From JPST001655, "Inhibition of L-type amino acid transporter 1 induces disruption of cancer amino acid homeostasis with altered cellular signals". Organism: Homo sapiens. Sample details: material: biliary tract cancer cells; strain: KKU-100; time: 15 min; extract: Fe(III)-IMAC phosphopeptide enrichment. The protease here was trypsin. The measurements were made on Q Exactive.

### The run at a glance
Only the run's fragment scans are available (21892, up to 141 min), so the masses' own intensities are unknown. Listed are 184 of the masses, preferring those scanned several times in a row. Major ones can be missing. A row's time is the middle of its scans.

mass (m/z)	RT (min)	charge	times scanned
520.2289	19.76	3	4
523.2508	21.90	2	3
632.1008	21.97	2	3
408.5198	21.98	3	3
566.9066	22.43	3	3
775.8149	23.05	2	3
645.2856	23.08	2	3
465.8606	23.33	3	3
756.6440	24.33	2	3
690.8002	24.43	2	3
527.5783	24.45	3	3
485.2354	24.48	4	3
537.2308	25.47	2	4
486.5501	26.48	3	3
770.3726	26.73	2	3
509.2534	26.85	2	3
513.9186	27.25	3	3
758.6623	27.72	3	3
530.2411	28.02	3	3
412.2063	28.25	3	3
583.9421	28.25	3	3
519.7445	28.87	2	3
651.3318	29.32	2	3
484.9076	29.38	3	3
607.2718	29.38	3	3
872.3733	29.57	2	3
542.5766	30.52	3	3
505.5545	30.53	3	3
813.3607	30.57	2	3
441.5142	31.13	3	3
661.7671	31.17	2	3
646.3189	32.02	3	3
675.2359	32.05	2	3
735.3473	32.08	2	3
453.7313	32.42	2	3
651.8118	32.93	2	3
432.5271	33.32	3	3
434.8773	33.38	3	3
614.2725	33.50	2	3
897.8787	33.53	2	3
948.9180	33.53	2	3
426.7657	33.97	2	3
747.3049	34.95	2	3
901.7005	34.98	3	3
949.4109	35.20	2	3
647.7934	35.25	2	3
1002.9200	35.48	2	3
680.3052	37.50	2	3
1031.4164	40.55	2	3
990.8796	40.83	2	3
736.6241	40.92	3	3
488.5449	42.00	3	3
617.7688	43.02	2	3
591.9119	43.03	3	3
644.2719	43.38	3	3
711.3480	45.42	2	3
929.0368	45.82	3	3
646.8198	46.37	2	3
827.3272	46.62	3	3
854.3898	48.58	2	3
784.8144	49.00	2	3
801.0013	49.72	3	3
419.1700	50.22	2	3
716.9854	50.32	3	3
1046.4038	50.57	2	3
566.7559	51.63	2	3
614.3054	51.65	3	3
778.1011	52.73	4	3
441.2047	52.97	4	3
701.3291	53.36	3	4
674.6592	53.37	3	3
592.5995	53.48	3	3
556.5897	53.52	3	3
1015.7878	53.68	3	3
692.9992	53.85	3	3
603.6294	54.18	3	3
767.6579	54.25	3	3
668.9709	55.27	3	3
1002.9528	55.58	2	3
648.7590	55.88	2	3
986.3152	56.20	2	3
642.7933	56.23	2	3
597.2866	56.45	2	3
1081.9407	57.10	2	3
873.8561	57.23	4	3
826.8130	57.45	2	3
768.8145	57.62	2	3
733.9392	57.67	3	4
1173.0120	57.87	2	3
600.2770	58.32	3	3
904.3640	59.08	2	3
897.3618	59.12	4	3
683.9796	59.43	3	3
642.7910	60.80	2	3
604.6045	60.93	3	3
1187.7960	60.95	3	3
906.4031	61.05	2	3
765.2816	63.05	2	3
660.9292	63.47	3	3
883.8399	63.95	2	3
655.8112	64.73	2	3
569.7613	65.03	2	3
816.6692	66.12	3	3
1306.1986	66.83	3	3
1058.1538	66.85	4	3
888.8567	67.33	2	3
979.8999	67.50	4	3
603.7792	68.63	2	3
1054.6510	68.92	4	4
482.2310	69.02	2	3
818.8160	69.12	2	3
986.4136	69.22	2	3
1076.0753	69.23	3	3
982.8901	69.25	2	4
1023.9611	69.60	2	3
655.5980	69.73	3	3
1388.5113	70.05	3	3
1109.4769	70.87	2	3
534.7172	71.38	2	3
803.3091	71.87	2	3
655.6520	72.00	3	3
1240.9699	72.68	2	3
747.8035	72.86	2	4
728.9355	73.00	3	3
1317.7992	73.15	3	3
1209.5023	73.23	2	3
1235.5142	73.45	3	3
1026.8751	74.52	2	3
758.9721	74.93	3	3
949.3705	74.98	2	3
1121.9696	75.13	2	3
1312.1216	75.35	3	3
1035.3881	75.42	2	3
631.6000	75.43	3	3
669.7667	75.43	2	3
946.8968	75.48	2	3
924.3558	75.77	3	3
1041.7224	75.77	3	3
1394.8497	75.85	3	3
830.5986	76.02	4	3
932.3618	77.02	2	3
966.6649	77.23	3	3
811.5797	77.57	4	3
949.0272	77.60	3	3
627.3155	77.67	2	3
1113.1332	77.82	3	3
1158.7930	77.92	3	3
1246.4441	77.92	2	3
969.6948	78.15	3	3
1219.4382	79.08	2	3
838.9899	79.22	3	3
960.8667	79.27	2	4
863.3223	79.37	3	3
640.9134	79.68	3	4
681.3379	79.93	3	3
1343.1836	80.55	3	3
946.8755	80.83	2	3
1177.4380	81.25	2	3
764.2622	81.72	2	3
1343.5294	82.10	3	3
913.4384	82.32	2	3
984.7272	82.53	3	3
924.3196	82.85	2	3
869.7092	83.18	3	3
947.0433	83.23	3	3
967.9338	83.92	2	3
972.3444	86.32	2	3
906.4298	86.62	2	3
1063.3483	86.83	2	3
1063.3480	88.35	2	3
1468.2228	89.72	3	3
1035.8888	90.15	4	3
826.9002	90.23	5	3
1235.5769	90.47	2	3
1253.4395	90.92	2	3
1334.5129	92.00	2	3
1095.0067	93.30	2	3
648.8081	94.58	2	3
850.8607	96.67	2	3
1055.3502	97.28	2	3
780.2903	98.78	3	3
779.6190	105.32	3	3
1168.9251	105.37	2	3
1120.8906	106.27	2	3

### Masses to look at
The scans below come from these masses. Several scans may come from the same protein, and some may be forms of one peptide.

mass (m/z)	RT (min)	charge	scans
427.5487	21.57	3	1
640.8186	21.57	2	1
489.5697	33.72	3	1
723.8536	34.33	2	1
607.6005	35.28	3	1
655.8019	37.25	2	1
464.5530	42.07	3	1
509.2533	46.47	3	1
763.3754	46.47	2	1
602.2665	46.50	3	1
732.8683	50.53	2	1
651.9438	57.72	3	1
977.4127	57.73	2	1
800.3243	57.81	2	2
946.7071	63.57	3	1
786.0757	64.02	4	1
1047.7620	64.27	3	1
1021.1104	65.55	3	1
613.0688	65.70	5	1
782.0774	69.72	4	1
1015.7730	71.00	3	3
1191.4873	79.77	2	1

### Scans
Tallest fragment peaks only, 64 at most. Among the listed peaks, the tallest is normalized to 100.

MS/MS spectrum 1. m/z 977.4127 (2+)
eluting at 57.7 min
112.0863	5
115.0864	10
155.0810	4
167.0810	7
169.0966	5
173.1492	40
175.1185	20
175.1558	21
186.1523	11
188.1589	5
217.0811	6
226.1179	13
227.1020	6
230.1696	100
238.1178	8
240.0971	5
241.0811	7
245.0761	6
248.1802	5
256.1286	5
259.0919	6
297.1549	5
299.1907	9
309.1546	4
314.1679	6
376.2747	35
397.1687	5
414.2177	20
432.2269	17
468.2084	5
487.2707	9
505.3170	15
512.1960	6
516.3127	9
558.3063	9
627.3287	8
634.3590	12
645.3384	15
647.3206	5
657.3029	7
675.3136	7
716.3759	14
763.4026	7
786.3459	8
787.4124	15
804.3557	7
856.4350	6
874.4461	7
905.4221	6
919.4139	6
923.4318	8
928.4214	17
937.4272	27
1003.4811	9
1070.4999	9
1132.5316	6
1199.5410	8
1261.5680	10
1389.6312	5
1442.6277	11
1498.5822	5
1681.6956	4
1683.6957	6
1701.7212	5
Annotation:
y1	376.2747
y2	505.3170
y3	634.3590
y4	763.4026
y5	923.4318
y6	1070.4999
y7	1199.5410
y10	1442.6277
b1	397.1687
b2	512.1960
y5-18	905.4221
b2-98	414.2177
b5-98	657.3029
b6-98	786.3459
p-98(2+)	928.4214
cleaved tag	230.1696
Peptide call: [+229.1629]-S[+79.9663]DGGEEFC[+57.0215]EEEK[+229.1629] (confidence 0.99)
Source protein: Serum response factor-binding protein 1 (SRFBP1, Q8NEF9)

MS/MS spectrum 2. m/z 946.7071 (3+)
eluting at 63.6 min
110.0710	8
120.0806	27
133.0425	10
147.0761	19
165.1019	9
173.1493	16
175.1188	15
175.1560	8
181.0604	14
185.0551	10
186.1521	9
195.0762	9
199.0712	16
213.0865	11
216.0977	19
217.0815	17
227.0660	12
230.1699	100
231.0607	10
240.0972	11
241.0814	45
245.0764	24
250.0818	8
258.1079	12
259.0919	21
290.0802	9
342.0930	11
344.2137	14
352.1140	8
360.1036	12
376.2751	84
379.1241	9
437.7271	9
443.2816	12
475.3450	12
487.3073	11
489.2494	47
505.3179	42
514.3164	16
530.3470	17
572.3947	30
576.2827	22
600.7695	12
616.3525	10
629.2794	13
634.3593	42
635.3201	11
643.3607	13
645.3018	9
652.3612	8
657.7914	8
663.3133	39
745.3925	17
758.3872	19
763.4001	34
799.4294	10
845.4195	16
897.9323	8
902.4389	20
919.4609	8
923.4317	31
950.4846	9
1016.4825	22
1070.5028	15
Against scan 1, the neutral mass is about 884.29 Da heavier. The peaks in common include scan 1's y1, y2, y3, y4, y5 and y6.
Annotation:
y1	376.2751
y2	505.3179
y3	634.3593
y4	763.4001
y5	923.4317
y6	1070.5028
b3	489.2494
b4	576.2827
b5	663.3133
y2-18	487.3073
y3-18	616.3525
y4-18	745.3925
b5-18	645.3018
b6-18	758.3872
b7-98	845.4195
b8-98	902.4389
b9-98	1016.4825
a5	635.3201
internal EE-18	241.0814
internal EE	259.0919
internal C[+57.0215]E	290.0802
immonium F	120.0806
immonium C(cam)	133.0425
cleaved tag	230.1699
Peptide call: [+229.1629]-GSDSSLS[+79.9663]GNS[+79.9663]DGGEEFC[+57.0215]EEEK[+229.1629] (confidence 0.95)
Source protein: Serum response factor-binding protein 1 (SRFBP1, Q8NEF9)

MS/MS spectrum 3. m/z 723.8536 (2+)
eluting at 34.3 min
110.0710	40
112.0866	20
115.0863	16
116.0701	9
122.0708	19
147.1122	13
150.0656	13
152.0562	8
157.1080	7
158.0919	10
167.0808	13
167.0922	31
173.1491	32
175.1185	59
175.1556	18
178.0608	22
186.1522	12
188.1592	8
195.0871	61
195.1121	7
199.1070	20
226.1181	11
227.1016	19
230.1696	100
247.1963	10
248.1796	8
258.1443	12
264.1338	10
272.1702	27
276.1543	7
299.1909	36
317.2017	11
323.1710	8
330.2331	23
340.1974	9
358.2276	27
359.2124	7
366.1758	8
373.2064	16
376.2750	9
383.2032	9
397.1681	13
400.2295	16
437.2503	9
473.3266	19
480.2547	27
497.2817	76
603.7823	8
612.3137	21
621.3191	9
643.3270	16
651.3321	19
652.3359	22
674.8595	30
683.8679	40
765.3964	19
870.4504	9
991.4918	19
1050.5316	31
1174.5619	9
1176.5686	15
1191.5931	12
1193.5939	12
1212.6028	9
Annotation:
y1	175.1185
y3	400.2295
y4	497.2817
y9	1050.5316
b1	397.1681
y1-18	157.1080
y1-17	158.0919
y3-17	383.2032
y4-17	480.2547
p-98(2+)	674.8595
internal PPQ	323.1710
immonium R-17	112.0866
cleaved tag	230.1696
Peptide call: [+229.1629]-S[+79.9663]PAQQEPPQR (confidence 0.90)
Source protein: AF4/FMR2 family member 1 (AFF1, P51825)

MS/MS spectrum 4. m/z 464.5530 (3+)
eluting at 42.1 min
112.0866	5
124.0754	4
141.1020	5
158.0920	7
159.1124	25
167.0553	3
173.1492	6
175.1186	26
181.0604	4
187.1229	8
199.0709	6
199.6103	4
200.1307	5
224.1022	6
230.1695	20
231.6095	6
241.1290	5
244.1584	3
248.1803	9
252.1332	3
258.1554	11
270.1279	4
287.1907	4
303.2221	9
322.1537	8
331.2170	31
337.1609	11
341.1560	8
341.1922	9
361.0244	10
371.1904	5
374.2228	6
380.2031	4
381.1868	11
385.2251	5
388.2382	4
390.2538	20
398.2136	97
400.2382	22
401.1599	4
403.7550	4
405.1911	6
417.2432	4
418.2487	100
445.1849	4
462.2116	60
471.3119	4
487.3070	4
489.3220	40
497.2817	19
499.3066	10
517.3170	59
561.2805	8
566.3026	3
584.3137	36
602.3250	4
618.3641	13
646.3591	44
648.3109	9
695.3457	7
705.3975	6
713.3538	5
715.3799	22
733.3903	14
Annotation:
y1	175.1186
y2	322.1537
b1	331.2170
b2	418.2487
b3	517.3170
b4	646.3591
b5	733.3903
y1-17	158.0920
y2-64	258.1554
y3-98	405.1911
y4-98	462.2116
y4-98(2+)	231.6095
y5-98	561.2805
y6-98	648.3109
b2-18	400.2382
b3-18	499.3066
b5-18	715.3799
a1	303.2221
a2	390.2538
a3	489.3220
a4	618.3641
a5	705.3975
immonium R-17	112.0866
cleaved tag	230.1695
Peptide call: [+229.1629]-TSVESVGT[+79.9663]M[+15.9949]R (confidence 0.99)
Source protein: Serine/threonine-protein kinase 3 (STK3, Q13188)

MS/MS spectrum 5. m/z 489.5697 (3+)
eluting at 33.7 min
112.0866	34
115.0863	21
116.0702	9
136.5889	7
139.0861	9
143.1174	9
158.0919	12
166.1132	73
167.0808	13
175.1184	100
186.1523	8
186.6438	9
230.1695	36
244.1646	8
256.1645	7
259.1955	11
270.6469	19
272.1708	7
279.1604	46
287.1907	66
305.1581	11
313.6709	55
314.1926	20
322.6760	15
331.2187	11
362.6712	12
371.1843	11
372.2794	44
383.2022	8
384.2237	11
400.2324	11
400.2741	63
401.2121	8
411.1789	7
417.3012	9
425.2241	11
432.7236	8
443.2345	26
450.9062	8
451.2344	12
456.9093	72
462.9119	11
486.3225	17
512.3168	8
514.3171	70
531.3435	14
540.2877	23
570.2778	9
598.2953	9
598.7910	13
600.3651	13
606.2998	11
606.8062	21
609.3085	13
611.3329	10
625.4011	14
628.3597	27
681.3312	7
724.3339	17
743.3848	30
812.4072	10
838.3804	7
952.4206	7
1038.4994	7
Annotation:
y1	175.1184
y2	331.2187
y2(2+)	166.1132
y4(2+)	279.1604
b1	287.1907
b2	400.2741
b3	514.3171
b4	628.3597
b5	743.3848
y1-17	158.0919
y2-17	314.1926
y3-17	443.2345
y4-17	540.2877
y4-17(2+)	270.6469
y5-98(2+)	313.6709
y6-98(2+)	371.1843
b4-17	611.3329
b6-98	812.4072
b8-98	1038.4994
a1	259.1955
a2	372.2794
a3	486.3225
a4	600.3651
p-98(3+)	456.9093
internal PER	383.2022
immonium R-17	112.0866
cleaved tag	230.1695
Peptide call: [+229.1629]-GLNNDS[+79.9663]PERR (confidence 0.99)
Source protein: SLIT-ROBO Rho GTPase-activating protein 1 (SRGAP1, Q7Z6B7)

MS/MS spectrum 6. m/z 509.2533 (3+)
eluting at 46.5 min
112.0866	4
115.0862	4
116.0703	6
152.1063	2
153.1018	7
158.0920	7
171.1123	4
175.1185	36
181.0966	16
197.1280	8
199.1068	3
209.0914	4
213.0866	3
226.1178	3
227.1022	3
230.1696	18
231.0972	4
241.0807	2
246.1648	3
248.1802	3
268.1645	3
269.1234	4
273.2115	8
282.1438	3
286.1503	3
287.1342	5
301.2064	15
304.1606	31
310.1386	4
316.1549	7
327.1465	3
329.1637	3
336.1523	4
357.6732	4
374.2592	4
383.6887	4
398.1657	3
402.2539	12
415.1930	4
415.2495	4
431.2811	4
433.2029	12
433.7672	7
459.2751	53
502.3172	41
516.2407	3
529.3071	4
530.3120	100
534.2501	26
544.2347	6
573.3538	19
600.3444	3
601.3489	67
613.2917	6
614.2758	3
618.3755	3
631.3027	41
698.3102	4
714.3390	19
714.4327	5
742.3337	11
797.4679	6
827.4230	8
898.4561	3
Annotation:
y1	175.1185
y2	304.1606
y3	433.2029
y4	534.2501
y5	631.3027
y5(2+)	316.1549
b1	301.2064
b2	402.2539
b3	459.2751
b4	530.3120
b5	601.3489
b6	714.4327
y1-17	158.0920
y2-18	286.1503
y2-17	287.1342
y3-18	415.1930
y4-18	516.2407
y5-18	613.2917
y5-17	614.2758
y6-98	714.3390
y6-98(2+)	357.6732
y7-98	827.4230
y8-98	898.4561
b7-98	797.4679
a1	273.2115
a2	374.2592
a3	431.2811
a4	502.3172
a5	573.3538
internal PT-28	171.1123
internal PT-18	181.0966
internal PT	199.1068
internal TE-18	213.0866
internal TE	231.0972
immonium R-17	112.0866
cleaved tag	230.1696
Peptide call: [+229.1629]-ATGAALT[+79.9663]PTEER (confidence 0.99)
Source protein: Unconventional myosin-IXb (MYO9B, Q13459)

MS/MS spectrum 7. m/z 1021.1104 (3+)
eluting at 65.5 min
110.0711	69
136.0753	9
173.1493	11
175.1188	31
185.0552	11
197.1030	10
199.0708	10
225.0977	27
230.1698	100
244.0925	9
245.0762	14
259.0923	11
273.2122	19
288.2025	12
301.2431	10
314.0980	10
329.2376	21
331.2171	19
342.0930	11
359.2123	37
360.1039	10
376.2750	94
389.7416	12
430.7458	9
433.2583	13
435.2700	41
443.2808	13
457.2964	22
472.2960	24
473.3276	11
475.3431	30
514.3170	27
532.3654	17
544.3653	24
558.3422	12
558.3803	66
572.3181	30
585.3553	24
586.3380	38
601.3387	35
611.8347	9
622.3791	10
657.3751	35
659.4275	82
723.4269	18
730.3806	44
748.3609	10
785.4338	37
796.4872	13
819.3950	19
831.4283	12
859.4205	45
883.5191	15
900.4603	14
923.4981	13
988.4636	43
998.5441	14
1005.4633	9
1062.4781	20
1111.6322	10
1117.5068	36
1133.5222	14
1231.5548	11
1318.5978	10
Annotation:
y1	376.2750
y2	475.3431
y3	622.3791
y4	723.4269
y5(2+)	430.7458
b1	359.2123
b2	472.2960
b3	601.3387
b4	730.3806
b5	859.4205
b6	988.4636
b7	1117.5068
b8	1231.5548
y3-64	558.3803
y4-64	659.4275
y5-64	796.4872
a1	331.2171
a5	831.4283
internal DED-18	342.0930
internal DED	360.1039
immonium H	110.0711
cleaved tag	230.1698
Peptide call: [+229.1629]-ELEEEEENSDEDELDS[+79.9663]HTM[+15.9949]VK[+229.1629] (confidence 0.75); or [+229.1629]-ELEEEEENS[+79.9663]DEDELDSHTM[+15.9949]VK[+229.1629] (confidence 0.20)
Source protein: Serine/threonine-protein kinase 3 (STK3, Q13188)

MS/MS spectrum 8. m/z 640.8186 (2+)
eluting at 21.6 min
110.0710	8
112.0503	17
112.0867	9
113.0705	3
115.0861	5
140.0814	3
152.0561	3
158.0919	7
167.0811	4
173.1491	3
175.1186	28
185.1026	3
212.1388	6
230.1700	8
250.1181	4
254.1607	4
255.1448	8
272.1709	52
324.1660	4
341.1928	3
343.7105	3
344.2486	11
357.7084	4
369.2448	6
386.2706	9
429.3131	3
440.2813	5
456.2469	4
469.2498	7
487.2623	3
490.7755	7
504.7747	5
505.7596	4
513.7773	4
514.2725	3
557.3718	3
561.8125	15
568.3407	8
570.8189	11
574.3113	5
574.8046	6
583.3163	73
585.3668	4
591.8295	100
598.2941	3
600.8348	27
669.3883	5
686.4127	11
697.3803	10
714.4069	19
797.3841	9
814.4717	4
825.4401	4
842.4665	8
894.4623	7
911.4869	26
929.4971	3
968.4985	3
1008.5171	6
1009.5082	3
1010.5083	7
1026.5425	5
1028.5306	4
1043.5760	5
Annotation:
y1	175.1186
y2	272.1709
b1	386.2706
b3	585.3668
b4	714.4069
b4(2+)	357.7084
b5	842.4665
y1-17	158.0919
y2-18	254.1607
y2-17	255.1448
y3-98	341.1928
y4-98	469.2498
y5-98	598.2941
y7-98	797.3841
b2-17	440.2813
b3-17	568.3407
b4-17	697.3803
b5-17	825.4401
b6-98	911.4869
b6-98(2+)	456.2469
b7-98(2+)	504.7747
a2	429.3131
a3	557.3718
a4	686.4127
a5	814.4717
p-98(2+)	591.8295
immonium R-17	112.0867
cleaved tag	230.1700
Peptide call: [+229.1629]-RAQEQS[+79.9663]PR (confidence 0.99)
Source protein: Cytokine-like nuclear factor N-PAC (GLYR1, Q49A26)

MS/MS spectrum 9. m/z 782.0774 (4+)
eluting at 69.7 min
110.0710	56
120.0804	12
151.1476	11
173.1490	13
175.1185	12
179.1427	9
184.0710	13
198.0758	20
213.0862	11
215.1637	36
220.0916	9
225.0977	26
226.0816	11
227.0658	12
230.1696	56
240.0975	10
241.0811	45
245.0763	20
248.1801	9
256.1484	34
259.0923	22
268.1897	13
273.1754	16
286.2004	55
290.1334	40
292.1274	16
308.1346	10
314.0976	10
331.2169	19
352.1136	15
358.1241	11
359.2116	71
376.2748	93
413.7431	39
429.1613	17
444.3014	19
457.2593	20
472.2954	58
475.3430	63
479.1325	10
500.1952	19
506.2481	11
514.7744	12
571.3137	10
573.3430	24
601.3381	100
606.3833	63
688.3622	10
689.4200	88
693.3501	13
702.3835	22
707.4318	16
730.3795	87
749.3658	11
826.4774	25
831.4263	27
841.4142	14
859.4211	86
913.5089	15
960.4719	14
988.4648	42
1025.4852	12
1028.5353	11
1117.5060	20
Annotation:
y1	376.2748
y2	475.3430
y3	606.3833
y6(2+)	506.2481
b1	359.2116
b2	472.2954
b3	601.3381
b4	730.3795
b5	859.4211
b6	988.4648
b7	1117.5060
y4-98	689.4200
y5-98	826.4774
y5-98(2+)	413.7431
y6-98	913.5089
y6-98(2+)	457.2593
y7-98	1028.5353
y7-98(2+)	514.7744
y8-98(2+)	571.3137
y10-98(2+)	693.3501
b5-18	841.4142
a1	331.2169
a2	444.3014
a3	573.3430
a4	702.3835
a5	831.4263
a6	960.4719
internal SH	225.0977
internal DE-18	227.0658
internal EE-18	241.0811
internal DE	245.0763
internal EE	259.0923
immonium H	110.0710
cleaved tag	230.1696
Peptide call: [+229.1629]-ELEEEEENS[+79.9663]DEDELDSHT[+79.9663]MVK[+229.1629] (confidence 0.95)
Source protein: Serine/threonine-protein kinase 3 (STK3, Q13188)

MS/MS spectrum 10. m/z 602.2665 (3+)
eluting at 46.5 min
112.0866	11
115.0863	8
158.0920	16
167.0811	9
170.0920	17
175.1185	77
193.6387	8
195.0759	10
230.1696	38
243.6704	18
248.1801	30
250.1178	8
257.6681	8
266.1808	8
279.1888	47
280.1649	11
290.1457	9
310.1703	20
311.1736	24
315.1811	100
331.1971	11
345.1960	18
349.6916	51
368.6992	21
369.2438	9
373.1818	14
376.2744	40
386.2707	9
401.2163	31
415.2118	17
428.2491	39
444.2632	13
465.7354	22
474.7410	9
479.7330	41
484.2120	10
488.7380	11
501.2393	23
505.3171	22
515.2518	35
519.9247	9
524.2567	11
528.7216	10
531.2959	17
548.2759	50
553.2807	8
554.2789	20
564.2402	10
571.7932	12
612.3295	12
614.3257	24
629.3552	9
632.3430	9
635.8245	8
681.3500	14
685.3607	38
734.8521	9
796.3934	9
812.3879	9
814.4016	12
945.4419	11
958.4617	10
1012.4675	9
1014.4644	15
Annotation:
y1	175.1185
y2	290.1457
b1	386.2707
b1(2+)	193.6387
b2(2+)	257.6681
b3	629.3552
b3(2+)	315.1811
b6(2+)	528.7216
b7(2+)	564.2402
y1-17	158.0920
y3-64	373.1818
y4-64	501.2393
y5-64	614.3257
y6-64	685.3607
y7-64	814.4016
y8-64	945.4419
b3-17	612.3295
b4-98(2+)	349.6916
b5-98(2+)	415.2118
b6-98	958.4617
b6-98(2+)	479.7330
b7-98(2+)	515.2518
b8-98(2+)	571.7932
b9-98(2+)	635.8245
immonium R-17	112.0866
cleaved tag	230.1696
Peptide call: [+229.1629]-RQDS[+79.9663]MEALQM[+15.9949]DR (confidence 0.99)
Source protein: TRAF3-interacting protein 1 (TRAF3IP1, Q8TDR0)

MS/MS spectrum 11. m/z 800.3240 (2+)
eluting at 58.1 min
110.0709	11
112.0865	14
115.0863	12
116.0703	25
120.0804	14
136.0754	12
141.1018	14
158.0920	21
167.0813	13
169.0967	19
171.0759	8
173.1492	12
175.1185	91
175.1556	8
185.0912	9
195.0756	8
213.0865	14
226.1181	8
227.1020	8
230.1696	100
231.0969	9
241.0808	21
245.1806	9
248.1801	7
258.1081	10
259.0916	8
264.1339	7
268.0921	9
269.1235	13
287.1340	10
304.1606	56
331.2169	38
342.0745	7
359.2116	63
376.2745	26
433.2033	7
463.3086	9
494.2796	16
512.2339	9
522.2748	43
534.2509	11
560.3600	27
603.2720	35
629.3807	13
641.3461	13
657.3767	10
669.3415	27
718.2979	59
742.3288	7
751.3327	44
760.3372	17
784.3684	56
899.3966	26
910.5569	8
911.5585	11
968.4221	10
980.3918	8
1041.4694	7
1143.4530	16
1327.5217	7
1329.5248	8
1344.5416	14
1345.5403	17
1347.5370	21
Annotation:
y1	175.1185
y2	304.1606
y3	433.2033
y4	534.2509
b1	359.2116
b2	522.2748
b3	669.3415
b4	784.3684
b5	899.3966
y1-17	158.0920
y2-17	287.1340
y5-98	603.2720
y6-98	718.2979
y8-98	980.3918
y9-98	1143.4530
b6-98	968.4221
a1	331.2169
a2	494.2796
a3	641.3461
p-98(2+)	751.3327
internal TE-18	213.0865
internal TE	231.0969
internal EE-18	241.0808
internal EE	259.0916
immonium R-17	112.0865
immonium F	120.0804
immonium Y	136.0754
cleaved tag	230.1696
Peptide call: [+229.1629]-EYFDDS[+79.9663]TEER (confidence 0.95)
Source protein: Serum response factor-binding protein 1 (SRFBP1, Q8NEF9)

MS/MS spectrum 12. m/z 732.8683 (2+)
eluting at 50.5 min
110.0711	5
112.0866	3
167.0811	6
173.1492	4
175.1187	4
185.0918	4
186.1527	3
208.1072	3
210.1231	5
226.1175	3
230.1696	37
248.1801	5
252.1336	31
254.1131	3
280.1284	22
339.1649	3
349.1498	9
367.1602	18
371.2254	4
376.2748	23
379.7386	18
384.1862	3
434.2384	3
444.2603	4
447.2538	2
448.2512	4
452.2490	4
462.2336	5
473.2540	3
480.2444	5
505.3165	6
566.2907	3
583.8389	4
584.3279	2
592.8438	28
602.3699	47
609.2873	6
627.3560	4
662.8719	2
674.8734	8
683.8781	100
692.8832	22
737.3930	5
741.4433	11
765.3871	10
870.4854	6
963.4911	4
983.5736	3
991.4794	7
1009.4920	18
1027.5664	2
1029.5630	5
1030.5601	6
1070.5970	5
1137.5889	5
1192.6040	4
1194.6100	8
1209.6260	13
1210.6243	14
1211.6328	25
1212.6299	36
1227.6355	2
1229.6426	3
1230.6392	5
Annotation:
y1	376.2748
y2	505.3165
y3	602.3699
y5(2+)	444.2603
y8(2+)	592.8438
y4-17	741.4433
y5-17	870.4854
y6-17	983.5736
y7-17	1070.5970
y8-18(2+)	583.8389
y8-17(2+)	584.3279
y9-98(2+)	627.3560
b3-98	280.1284
b4-98	367.1602
b5-98	480.2444
b6-98	609.2873
b7-98	765.3871
b9-98	991.4794
p-98(2+)	683.8781
internal PS-18	167.0811
internal PS	185.0918
immonium R-17	112.0866
cleaved tag	230.1696
Peptide call: [+42.0106]-AS[+79.9663]PSLERPEK[+229.1629] (confidence 0.90); or [+42.0106]-ASPS[+79.9663]LERPEK[+229.1629] (confidence 0.10)
Source protein: KRR1 small subunit processome component homolog (KRR1, Q13601)

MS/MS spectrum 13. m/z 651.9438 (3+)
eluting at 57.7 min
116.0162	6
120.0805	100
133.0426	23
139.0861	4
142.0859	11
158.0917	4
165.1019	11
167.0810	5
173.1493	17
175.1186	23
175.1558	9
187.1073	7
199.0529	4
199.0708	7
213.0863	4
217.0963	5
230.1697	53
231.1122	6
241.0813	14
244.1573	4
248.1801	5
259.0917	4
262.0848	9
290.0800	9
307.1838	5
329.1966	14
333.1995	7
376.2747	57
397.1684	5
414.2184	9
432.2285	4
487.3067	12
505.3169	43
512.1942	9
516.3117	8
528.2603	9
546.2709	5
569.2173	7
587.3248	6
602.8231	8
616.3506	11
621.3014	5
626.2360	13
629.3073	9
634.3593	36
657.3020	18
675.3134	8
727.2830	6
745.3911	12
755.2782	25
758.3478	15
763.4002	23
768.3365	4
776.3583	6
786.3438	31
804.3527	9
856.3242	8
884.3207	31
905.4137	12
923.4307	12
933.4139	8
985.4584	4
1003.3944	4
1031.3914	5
The same neutral mass as scan 1, in a different charge state and at about the same time. The peaks in common include scan 1's b1, b2, y1, y2, y3, y4 and y5.
Annotation:
y1	376.2747
y2	505.3169
y3	634.3593
y4	763.4002
y5	923.4307
b1	397.1684
b2	512.1942
b3	569.2173
b4	626.2360
b5	755.2782
b6	884.3207
b7	1031.3914
y2-18	487.3067
y2-18(2+)	244.1573
y3-18	616.3506
y4-18	745.3911
y5-18	905.4137
b2-98	414.2184
b4-98	528.2603
b5-98	657.3020
b6-98	786.3438
b7-98	933.4139
a5	727.2830
a6	856.3242
a7	1003.3944
internal EE-18	241.0813
internal EE	259.0917
internal C[+57.0215]E-28	262.0848
internal C[+57.0215]E	290.0800
immonium F	120.0805
immonium C(cam)	133.0426
cleaved tag	230.1697
Peptide call: [+229.1629]-S[+79.9663]DGGEEFC[+57.0215]EEEK[+229.1629] (confidence 0.99)
Source protein: Serum response factor-binding protein 1 (SRFBP1, Q8NEF9)

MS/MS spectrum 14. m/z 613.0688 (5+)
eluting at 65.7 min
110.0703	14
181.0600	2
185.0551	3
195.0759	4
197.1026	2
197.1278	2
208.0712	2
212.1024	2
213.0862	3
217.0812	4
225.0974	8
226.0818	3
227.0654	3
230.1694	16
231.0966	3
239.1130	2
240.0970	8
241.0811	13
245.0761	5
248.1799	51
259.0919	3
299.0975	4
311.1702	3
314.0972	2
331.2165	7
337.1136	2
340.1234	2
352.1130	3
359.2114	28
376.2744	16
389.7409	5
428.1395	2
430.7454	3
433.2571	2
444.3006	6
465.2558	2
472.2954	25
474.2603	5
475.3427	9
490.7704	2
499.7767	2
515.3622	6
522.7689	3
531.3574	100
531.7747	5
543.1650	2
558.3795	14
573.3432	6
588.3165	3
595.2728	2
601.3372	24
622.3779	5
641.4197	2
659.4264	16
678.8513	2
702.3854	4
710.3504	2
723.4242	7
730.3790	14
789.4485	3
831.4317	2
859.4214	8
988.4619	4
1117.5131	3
Against scan 9, the neutral mass is about 63.97 Da lighter. The peaks in common include that scan's b2, b3, b4, b5, b6, b7, y1 and y2. Shifted by that mass, divided by the ion's charge: scan 9's y6(2+) to 474.2603.
Annotation:
y1	376.2744
y2	475.3427
y3	622.3779
y4	723.4242
y5(2+)	430.7454
y6(2+)	474.2603
y7(2+)	531.7747
y8(2+)	588.3165
y10(2+)	710.3504
b1	359.2114
b2	472.2954
b3	601.3372
b4	730.3790
b5	859.4214
b6	988.4619
b7	1117.5131
y3-64	558.3795
y4-64	659.4264
y6-18(2+)	465.2558
y7-64(2+)	499.7767
y7-18(2+)	522.7689
a1	331.2165
a2	444.3006
a3	573.3432
a4	702.3854
a5	831.4317
internal DSH	340.1234
immonium H	110.0703
cleaved tag	230.1694
Peptide call: [+229.1629]-ELEEEEENS[+79.9663]DEDELDSHTM[+15.9949]VK[+229.1629] (confidence 0.98)
Source protein: Serine/threonine-protein kinase 3 (STK3, Q13188)

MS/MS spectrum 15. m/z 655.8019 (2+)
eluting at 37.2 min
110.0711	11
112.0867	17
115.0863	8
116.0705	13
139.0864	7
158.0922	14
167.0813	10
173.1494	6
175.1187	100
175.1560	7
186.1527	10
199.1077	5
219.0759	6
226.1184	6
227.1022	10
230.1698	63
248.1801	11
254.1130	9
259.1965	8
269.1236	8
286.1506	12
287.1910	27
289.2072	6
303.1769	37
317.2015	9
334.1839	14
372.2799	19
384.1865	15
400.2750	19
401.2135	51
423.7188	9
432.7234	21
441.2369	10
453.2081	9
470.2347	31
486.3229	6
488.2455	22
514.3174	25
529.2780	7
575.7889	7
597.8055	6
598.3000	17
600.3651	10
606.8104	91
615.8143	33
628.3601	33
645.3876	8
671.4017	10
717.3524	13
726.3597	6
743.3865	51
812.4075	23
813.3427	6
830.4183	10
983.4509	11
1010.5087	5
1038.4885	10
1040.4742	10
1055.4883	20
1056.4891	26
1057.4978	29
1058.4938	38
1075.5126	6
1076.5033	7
Compared with scan 5, this peptide measures about 156.10 Da lighter. The peaks in common include scan 5's b1, b2, b3, b4, b5 and y1.
Annotation:
y1	175.1187
y3	401.2135
b1	287.1910
b2	400.2750
b3	514.3174
b4	628.3601
b5	743.3865
y1-17	158.0922
y2-18	286.1506
y3-17	384.1865
y4-98	470.2347
y7-98	813.3427
b5-17	726.3597
b6-98	812.4075
a1	259.1965
a2	372.2799
a3	486.3229
a4	600.3651
p-98(2+)	606.8104
internal PE-28	199.1077
internal PE	227.1022
immonium R-17	112.0867
cleaved tag	230.1698
Peptide call: [+229.1629]-GLNNDS[+79.9663]PER (confidence 0.99)
Source protein: SLIT-ROBO Rho GTPase-activating protein 1 (SRGAP1, Q7Z6B7)

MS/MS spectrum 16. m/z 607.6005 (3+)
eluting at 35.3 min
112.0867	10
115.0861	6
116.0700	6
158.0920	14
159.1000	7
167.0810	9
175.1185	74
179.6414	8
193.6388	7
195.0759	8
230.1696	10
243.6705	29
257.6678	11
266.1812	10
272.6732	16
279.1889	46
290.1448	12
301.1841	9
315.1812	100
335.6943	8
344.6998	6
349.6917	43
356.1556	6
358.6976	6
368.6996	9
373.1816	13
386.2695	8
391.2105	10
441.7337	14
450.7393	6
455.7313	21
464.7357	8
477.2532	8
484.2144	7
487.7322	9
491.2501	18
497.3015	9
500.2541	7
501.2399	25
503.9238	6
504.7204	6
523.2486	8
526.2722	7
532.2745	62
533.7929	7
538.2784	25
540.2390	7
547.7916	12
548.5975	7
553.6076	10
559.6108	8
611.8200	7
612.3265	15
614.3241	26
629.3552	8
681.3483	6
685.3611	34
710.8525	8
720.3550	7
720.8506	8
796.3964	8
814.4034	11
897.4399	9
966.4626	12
Against scan 10, this peptide measures about 16.00 Da heavier. Shared peaks include scan 10's b1, b1(2+), b2(2+), b3, b3(2+), y1 and y2.
Annotation:
y1	175.1185
y2	290.1448
b1	386.2695
b1(2+)	193.6388
b2(2+)	257.6678
b3	629.3552
b3(2+)	315.1812
y1-17	158.0920
y3-64	373.1816
y4-64	501.2399
y5-64	614.3241
y6-64	685.3611
y7-64	814.4034
b2-17	497.3015
b3-17	612.3265
b4-98(2+)	349.6917
b6-98(2+)	487.7322
b7-98(2+)	523.2486
immonium R-17	112.0867
cleaved tag	230.1696
Peptide call: [+229.1629]-RQDS[+79.9663]M[+15.9949]EALQM[+15.9949]DR (confidence 0.99)
Source protein: TRAF3-interacting protein 1 (TRAF3IP1, Q8TDR0)

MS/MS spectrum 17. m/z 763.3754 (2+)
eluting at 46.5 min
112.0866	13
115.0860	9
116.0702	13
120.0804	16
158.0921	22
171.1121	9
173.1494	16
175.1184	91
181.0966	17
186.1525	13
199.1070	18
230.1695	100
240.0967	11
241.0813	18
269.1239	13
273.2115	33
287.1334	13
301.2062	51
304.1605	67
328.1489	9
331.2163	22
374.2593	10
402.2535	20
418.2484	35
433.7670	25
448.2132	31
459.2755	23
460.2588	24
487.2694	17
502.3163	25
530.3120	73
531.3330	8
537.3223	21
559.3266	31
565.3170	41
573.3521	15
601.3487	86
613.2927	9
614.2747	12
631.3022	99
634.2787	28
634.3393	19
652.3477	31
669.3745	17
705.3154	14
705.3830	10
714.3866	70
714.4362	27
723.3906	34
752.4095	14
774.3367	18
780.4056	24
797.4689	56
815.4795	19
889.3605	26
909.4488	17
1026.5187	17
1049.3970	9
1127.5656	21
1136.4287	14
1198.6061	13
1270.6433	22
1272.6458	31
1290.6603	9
Same neutral mass as scan 6, in a different charge state and at about the same time. The peaks in common include that scan's b2, b3, b4, b5, b6, y1, y2 and y5.
Annotation:
y1	175.1184
y2	304.1605
y5	631.3022
b1	301.2062
b2	402.2535
b3	459.2755
b4	530.3120
b5	601.3487
b6	714.4362
y1-17	158.0921
y2-17	287.1334
y5-18	613.2927
y5-17	614.2747
y10-98	1026.5187
y11-98	1127.5656
b7-98	797.4689
a1	273.2115
a2	374.2593
a4	502.3163
a5	573.3521
p-98(2+)	714.3866
internal PT-28	171.1121
internal PT-18	181.0966
internal PT	199.1070
internal PTE	328.1489
immonium R-17	112.0866
cleaved tag	230.1695
Peptide call: [+229.1629]-ATGAALT[+79.9663]PTEER (confidence 0.99)
Source protein: Unconventional myosin-IXb (MYO9B, Q13459)

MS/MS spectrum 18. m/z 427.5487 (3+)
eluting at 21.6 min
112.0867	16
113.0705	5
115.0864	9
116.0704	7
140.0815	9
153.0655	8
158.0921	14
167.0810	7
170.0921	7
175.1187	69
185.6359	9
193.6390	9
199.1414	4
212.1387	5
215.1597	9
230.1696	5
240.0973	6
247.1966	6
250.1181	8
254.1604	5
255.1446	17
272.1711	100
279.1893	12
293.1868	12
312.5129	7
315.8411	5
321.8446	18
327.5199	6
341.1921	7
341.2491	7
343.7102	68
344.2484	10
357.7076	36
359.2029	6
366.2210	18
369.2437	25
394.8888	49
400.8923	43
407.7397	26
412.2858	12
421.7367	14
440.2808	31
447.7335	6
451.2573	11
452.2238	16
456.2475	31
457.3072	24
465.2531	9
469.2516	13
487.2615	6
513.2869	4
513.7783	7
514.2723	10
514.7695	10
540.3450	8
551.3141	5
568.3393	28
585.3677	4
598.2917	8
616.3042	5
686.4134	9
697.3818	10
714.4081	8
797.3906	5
Same neutral mass as scan 8, in a different charge state and at about the same time. Shared peaks include that scan's b3, b4, b4(2+), y1 and y2.
Annotation:
y1	175.1187
y2	272.1711
b1(2+)	193.6390
b2	457.3072
b3	585.3677
b3(2+)	293.1868
b4	714.4081
b4(2+)	357.7076
b5(2+)	421.7367
y1-17	158.0921
y2-18	254.1604
y2-17	255.1446
y3-98	341.1921
y4-98	469.2516
y5-98	598.2917
y7-98	797.3906
b2-17	440.2808
b3-17	568.3393
b4-17	697.3818
b6-98(2+)	456.2475
a4	686.4134
p-98(3+)	394.8888
immonium R-17	112.0867
cleaved tag	230.1696
Peptide call: [+229.1629]-RAQEQS[+79.9663]PR (confidence 0.99)
Source protein: Cytokine-like nuclear factor N-PAC (GLYR1, Q49A26)

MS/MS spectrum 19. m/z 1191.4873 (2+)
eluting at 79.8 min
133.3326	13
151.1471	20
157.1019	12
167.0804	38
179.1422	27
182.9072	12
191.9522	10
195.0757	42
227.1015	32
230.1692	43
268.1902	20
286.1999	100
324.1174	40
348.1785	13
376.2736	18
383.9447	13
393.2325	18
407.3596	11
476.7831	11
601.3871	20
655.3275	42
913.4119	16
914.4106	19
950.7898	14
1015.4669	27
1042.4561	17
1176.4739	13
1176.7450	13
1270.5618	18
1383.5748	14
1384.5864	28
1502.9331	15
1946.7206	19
Annotation: -
Peptide call: no reliable match

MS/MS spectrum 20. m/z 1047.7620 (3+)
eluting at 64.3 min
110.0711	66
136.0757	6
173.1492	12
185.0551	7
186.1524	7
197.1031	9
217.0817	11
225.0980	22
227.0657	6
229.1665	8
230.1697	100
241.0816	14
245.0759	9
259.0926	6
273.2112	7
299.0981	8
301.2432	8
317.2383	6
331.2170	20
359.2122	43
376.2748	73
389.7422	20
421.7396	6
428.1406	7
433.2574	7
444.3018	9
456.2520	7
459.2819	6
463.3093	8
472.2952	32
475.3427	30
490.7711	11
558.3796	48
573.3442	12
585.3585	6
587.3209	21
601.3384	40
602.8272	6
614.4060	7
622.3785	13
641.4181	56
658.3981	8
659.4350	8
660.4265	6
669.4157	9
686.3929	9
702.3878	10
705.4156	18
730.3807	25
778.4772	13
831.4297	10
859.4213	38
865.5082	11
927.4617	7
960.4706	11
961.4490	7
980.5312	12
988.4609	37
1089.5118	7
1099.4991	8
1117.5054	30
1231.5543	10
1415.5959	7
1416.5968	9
Against scan 14, this peptide measures about 79.96 Da heavier. Shared peaks include scan 14's b3, b4, b5, b6, b7, y1, y2 and y3.
Annotation:
y1	376.2748
y2	475.3427
y3	622.3785
b1	359.2122
b2	472.2952
b3	601.3384
b4	730.3807
b5	859.4213
b6	988.4609
b7	1117.5054
b8	1231.5543
y3-64	558.3796
y4-98	705.4156
y5-98(2+)	421.7396
b7-18	1099.4991
b10-18	1415.5959
a1	331.2170
a2	444.3018
a3	573.3442
a4	702.3878
a5	831.4297
a6	960.4706
a7	1089.5118
internal DE-28	217.0817
internal DE-18	227.0657
internal EE-18	241.0816
internal DE	245.0759
internal EE	259.0926
immonium H	110.0711
cleaved tag	230.1697
b10-18 isotope	1416.5968
Peptide call: [+229.1629]-ELEEEEENSDEDELDS[+79.9663]HT[+79.9663]M[+15.9949]VK[+229.1629] (confidence 0.85); or [+229.1629]-ELEEEEENS[+79.9663]DEDELDSHT[+79.9663]M[+15.9949]VK[+229.1629] (confidence 0.10)
Source protein: Serine/threonine-protein kinase 3 (STK3, Q13188)

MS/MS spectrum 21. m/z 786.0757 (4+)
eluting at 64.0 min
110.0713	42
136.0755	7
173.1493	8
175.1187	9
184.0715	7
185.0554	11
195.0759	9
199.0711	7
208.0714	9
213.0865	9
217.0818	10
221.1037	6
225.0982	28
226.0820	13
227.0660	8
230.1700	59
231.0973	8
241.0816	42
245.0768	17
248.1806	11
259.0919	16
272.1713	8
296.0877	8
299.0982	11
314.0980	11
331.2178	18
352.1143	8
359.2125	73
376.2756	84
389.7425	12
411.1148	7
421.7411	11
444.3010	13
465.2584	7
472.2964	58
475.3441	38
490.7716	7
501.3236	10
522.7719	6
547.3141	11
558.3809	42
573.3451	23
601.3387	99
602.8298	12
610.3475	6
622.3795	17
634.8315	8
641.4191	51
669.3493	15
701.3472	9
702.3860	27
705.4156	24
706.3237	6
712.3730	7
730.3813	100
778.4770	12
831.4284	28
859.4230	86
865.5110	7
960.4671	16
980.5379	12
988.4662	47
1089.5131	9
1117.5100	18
The same neutral mass as scan 20, in a different charge state and at about the same time. A modification may sit on another residue here, which would move the fragments between the two sites. Shared peaks include scan 20's b3, b4, b5, b6, b7, y1, y2 and y3.
Annotation:
y1	376.2756
y2	475.3441
y3	622.3795
b1	359.2125
b2	472.2964
b3	601.3387
b4	730.3813
b5	859.4230
b6	988.4662
b7	1117.5100
y3-64	558.3809
y4-98	705.4156
y5-98(2+)	421.7411
y6-98(2+)	465.2584
y7-98(2+)	522.7719
y10-98(2+)	701.3472
b4-18	712.3730
a1	331.2178
a2	444.3010
a3	573.3451
a4	702.3860
a5	831.4284
a6	960.4671
a7	1089.5131
internal DE-28	217.0818
internal SH	225.0982
internal DE-18	227.0660
internal EE-28	231.0973
internal EE-18	241.0816
internal DE	245.0768
internal EE	259.0919
immonium H	110.0713
cleaved tag	230.1700
Peptide call: [+229.1629]-ELEEEEENS[+79.9663]DEDELDSHT[+79.9663]M[+15.9949]VK[+229.1629] (confidence 0.90); or [+229.1629]-ELEEEEENS[+79.9663]DEDELDS[+79.9663]HTM[+15.9949]VK[+229.1629] (confidence 0.05)
Source protein: Serine/threonine-protein kinase 3 (STK3, Q13188)

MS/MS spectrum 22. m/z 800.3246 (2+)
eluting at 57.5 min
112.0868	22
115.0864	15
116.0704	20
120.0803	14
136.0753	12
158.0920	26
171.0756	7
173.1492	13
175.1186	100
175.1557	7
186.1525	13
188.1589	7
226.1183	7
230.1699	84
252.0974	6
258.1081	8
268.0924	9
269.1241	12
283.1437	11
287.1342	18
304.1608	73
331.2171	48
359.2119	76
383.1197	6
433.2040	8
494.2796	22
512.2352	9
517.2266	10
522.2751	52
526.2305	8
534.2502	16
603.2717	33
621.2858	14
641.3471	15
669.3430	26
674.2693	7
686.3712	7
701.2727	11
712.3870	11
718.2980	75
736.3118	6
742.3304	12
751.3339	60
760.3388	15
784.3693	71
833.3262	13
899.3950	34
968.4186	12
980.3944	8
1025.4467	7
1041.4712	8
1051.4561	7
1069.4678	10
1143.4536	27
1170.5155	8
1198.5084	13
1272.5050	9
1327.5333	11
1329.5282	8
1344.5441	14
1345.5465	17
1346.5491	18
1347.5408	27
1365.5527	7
Same precursor as scan 11. Recurring here: scan 11's b2, b3, b4, b5, y1, y2, y3 and y4.
Annotation:
y1	175.1186
y2	304.1608
y3	433.2040
y4	534.2502
b1	359.2119
b2	522.2751
b3	669.3430
b4	784.3693
b5	899.3950
y1-17	158.0920
y2-17	287.1342
y4-17	517.2266
y5-98	603.2717
y6-98	718.2980
y7-98	833.3262
y8-98	980.3944
y9-98	1143.4536
b6-98	968.4186
b7-98	1069.4678
b8-98	1198.5084
a1	331.2171
a2	494.2796
a3	641.3471
p-98(2+)	751.3339
immonium R-17	112.0868
immonium F	120.0803
immonium Y	136.0753
cleaved tag	230.1699
Peptide call: [+229.1629]-EYFDDS[+79.9663]TEER (confidence 0.98)
Source protein: Serum response factor-binding protein 1 (SRFBP1, Q8NEF9)

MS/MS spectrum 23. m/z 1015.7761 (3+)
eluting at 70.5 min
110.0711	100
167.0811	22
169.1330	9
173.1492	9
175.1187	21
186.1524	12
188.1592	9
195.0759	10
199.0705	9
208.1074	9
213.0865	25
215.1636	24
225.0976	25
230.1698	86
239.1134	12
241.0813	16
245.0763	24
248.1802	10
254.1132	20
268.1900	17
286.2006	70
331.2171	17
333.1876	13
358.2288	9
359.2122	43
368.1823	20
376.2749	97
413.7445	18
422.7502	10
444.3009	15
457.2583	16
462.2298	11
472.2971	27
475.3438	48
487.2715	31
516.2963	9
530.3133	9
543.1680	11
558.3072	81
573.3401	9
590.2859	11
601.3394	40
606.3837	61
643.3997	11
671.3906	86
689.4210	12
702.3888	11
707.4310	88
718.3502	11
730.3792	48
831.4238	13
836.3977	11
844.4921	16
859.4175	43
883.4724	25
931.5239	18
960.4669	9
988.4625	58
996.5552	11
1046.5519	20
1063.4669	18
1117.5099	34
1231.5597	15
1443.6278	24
Against scan 9, the neutral mass is about 79.97 Da lighter. Recurring here: that scan's b3, b4, b5, b6, b7, y1, y2 and y3.
Annotation:
y1	376.2749
y2	475.3438
y3	606.3837
y4	707.4310
y5	844.4921
y5(2+)	422.7502
y6	931.5239
y7	1046.5519
b1	359.2122
b2	472.2971
b3	601.3394
b4	730.3792
b5	859.4175
b6	988.4625
b7	1117.5099
b8	1231.5597
y4-18	689.4210
y5-18(2+)	413.7445
y6-18(2+)	457.2583
a1	331.2171
a2	444.3009
a3	573.3401
a4	702.3888
a5	831.4238
a6	960.4669
internal SH	225.0976
internal HT	239.1134
internal DE	245.0763
immonium H	110.0711
cleaved tag	230.1698
Peptide call: [+229.1629]-ELEEEEENS[+79.9663]DEDELDSHTMVK[+229.1629] (confidence 0.98)
Source protein: Serine/threonine-protein kinase 3 (STK3, Q13188)

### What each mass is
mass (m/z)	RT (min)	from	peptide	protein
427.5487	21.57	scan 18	[+229.1629]-RAQEQS[+79.9663]PR	GLYR1
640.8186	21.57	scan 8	[+229.1629]-RAQEQS[+79.9663]PR	GLYR1
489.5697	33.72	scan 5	[+229.1629]-GLNNDS[+79.9663]PERR	SRGAP1
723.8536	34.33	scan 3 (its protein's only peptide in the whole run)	[+229.1629]-S[+79.9663]PAQQEPPQR	AFF1 (rests on one peptide)
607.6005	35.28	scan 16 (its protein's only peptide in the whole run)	[+229.1629]-RQDS[+79.9663]M[+15.9949]EALQM[+15.9949]DR	TRAF3IP1 (rests on one peptide)
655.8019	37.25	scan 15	[+229.1629]-GLNNDS[+79.9663]PER	SRGAP1
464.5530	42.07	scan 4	[+229.1629]-TSVESVGT[+79.9663]M[+15.9949]R	STK3
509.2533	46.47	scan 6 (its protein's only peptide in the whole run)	[+229.1629]-ATGAALT[+79.9663]PTEER	MYO9B (rests on one peptide)
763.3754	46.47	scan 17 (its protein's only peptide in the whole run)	[+229.1629]-ATGAALT[+79.9663]PTEER	MYO9B (rests on one peptide)
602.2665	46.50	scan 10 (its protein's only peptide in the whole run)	[+229.1629]-RQDS[+79.9663]MEALQM[+15.9949]DR	TRAF3IP1 (rests on one peptide)
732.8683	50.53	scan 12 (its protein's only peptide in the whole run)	[+42.0106]-AS[+79.9663]PSLERPEK[+229.1629] (site uncertain)	KRR1 (rests on one peptide)
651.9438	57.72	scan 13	[+229.1629]-S[+79.9663]DGGEEFC[+57.0215]EEEK[+229.1629]	SRFBP1
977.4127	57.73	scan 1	[+229.1629]-S[+79.9663]DGGEEFC[+57.0215]EEEK[+229.1629]	SRFBP1
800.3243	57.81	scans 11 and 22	[+229.1629]-EYFDDS[+79.9663]TEER	SRFBP1
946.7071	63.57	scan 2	[+229.1629]-GSDSSLS[+79.9663]GNS[+79.9663]DGGEEFC[+57.0215]EEEK[+229.1629]	SRFBP1
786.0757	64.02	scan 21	[+229.1629]-ELEEEEENS[+79.9663]DEDELDSHT[+79.9663]M[+15.9949]VK[+229.1629] (site uncertain)	STK3
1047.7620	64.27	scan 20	[+229.1629]-ELEEEEENSDEDELDS[+79.9663]HT[+79.9663]M[+15.9949]VK[+229.1629] (site uncertain)	STK3
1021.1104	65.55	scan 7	[+229.1629]-ELEEEEENSDEDELDS[+79.9663]HTM[+15.9949]VK[+229.1629] (site uncertain)	STK3
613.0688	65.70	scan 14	[+229.1629]-ELEEEEENS[+79.9663]DEDELDSHTM[+15.9949]VK[+229.1629]	STK3
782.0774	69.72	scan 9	[+229.1629]-ELEEEEENS[+79.9663]DEDELDSHT[+79.9663]MVK[+229.1629]	STK3
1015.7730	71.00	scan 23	[+229.1629]-ELEEEEENS[+79.9663]DEDELDSHTMVK[+229.1629]	STK3
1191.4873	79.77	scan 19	unknown	-

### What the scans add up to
- Scans 1, 2, 11, 13 and 22: 3 peptides of Serum response factor-binding protein 1 (SRFBP1, Q8NEF9). These scans cover residues 238-268 of its 429 residues.
- Scans 4, 7, 9, 14, 20, 21 and 23: 2 peptides of Serine/threonine-protein kinase 3 (STK3, Q13188). These scans cover residues 308-338 of its 491 residues.
- Scans 5 and 15: 2 peptides of SLIT-ROBO Rho GTPase-activating protein 1 (SRGAP1, Q7Z6B7). These scans cover residues 901-910 of its 1085 residues.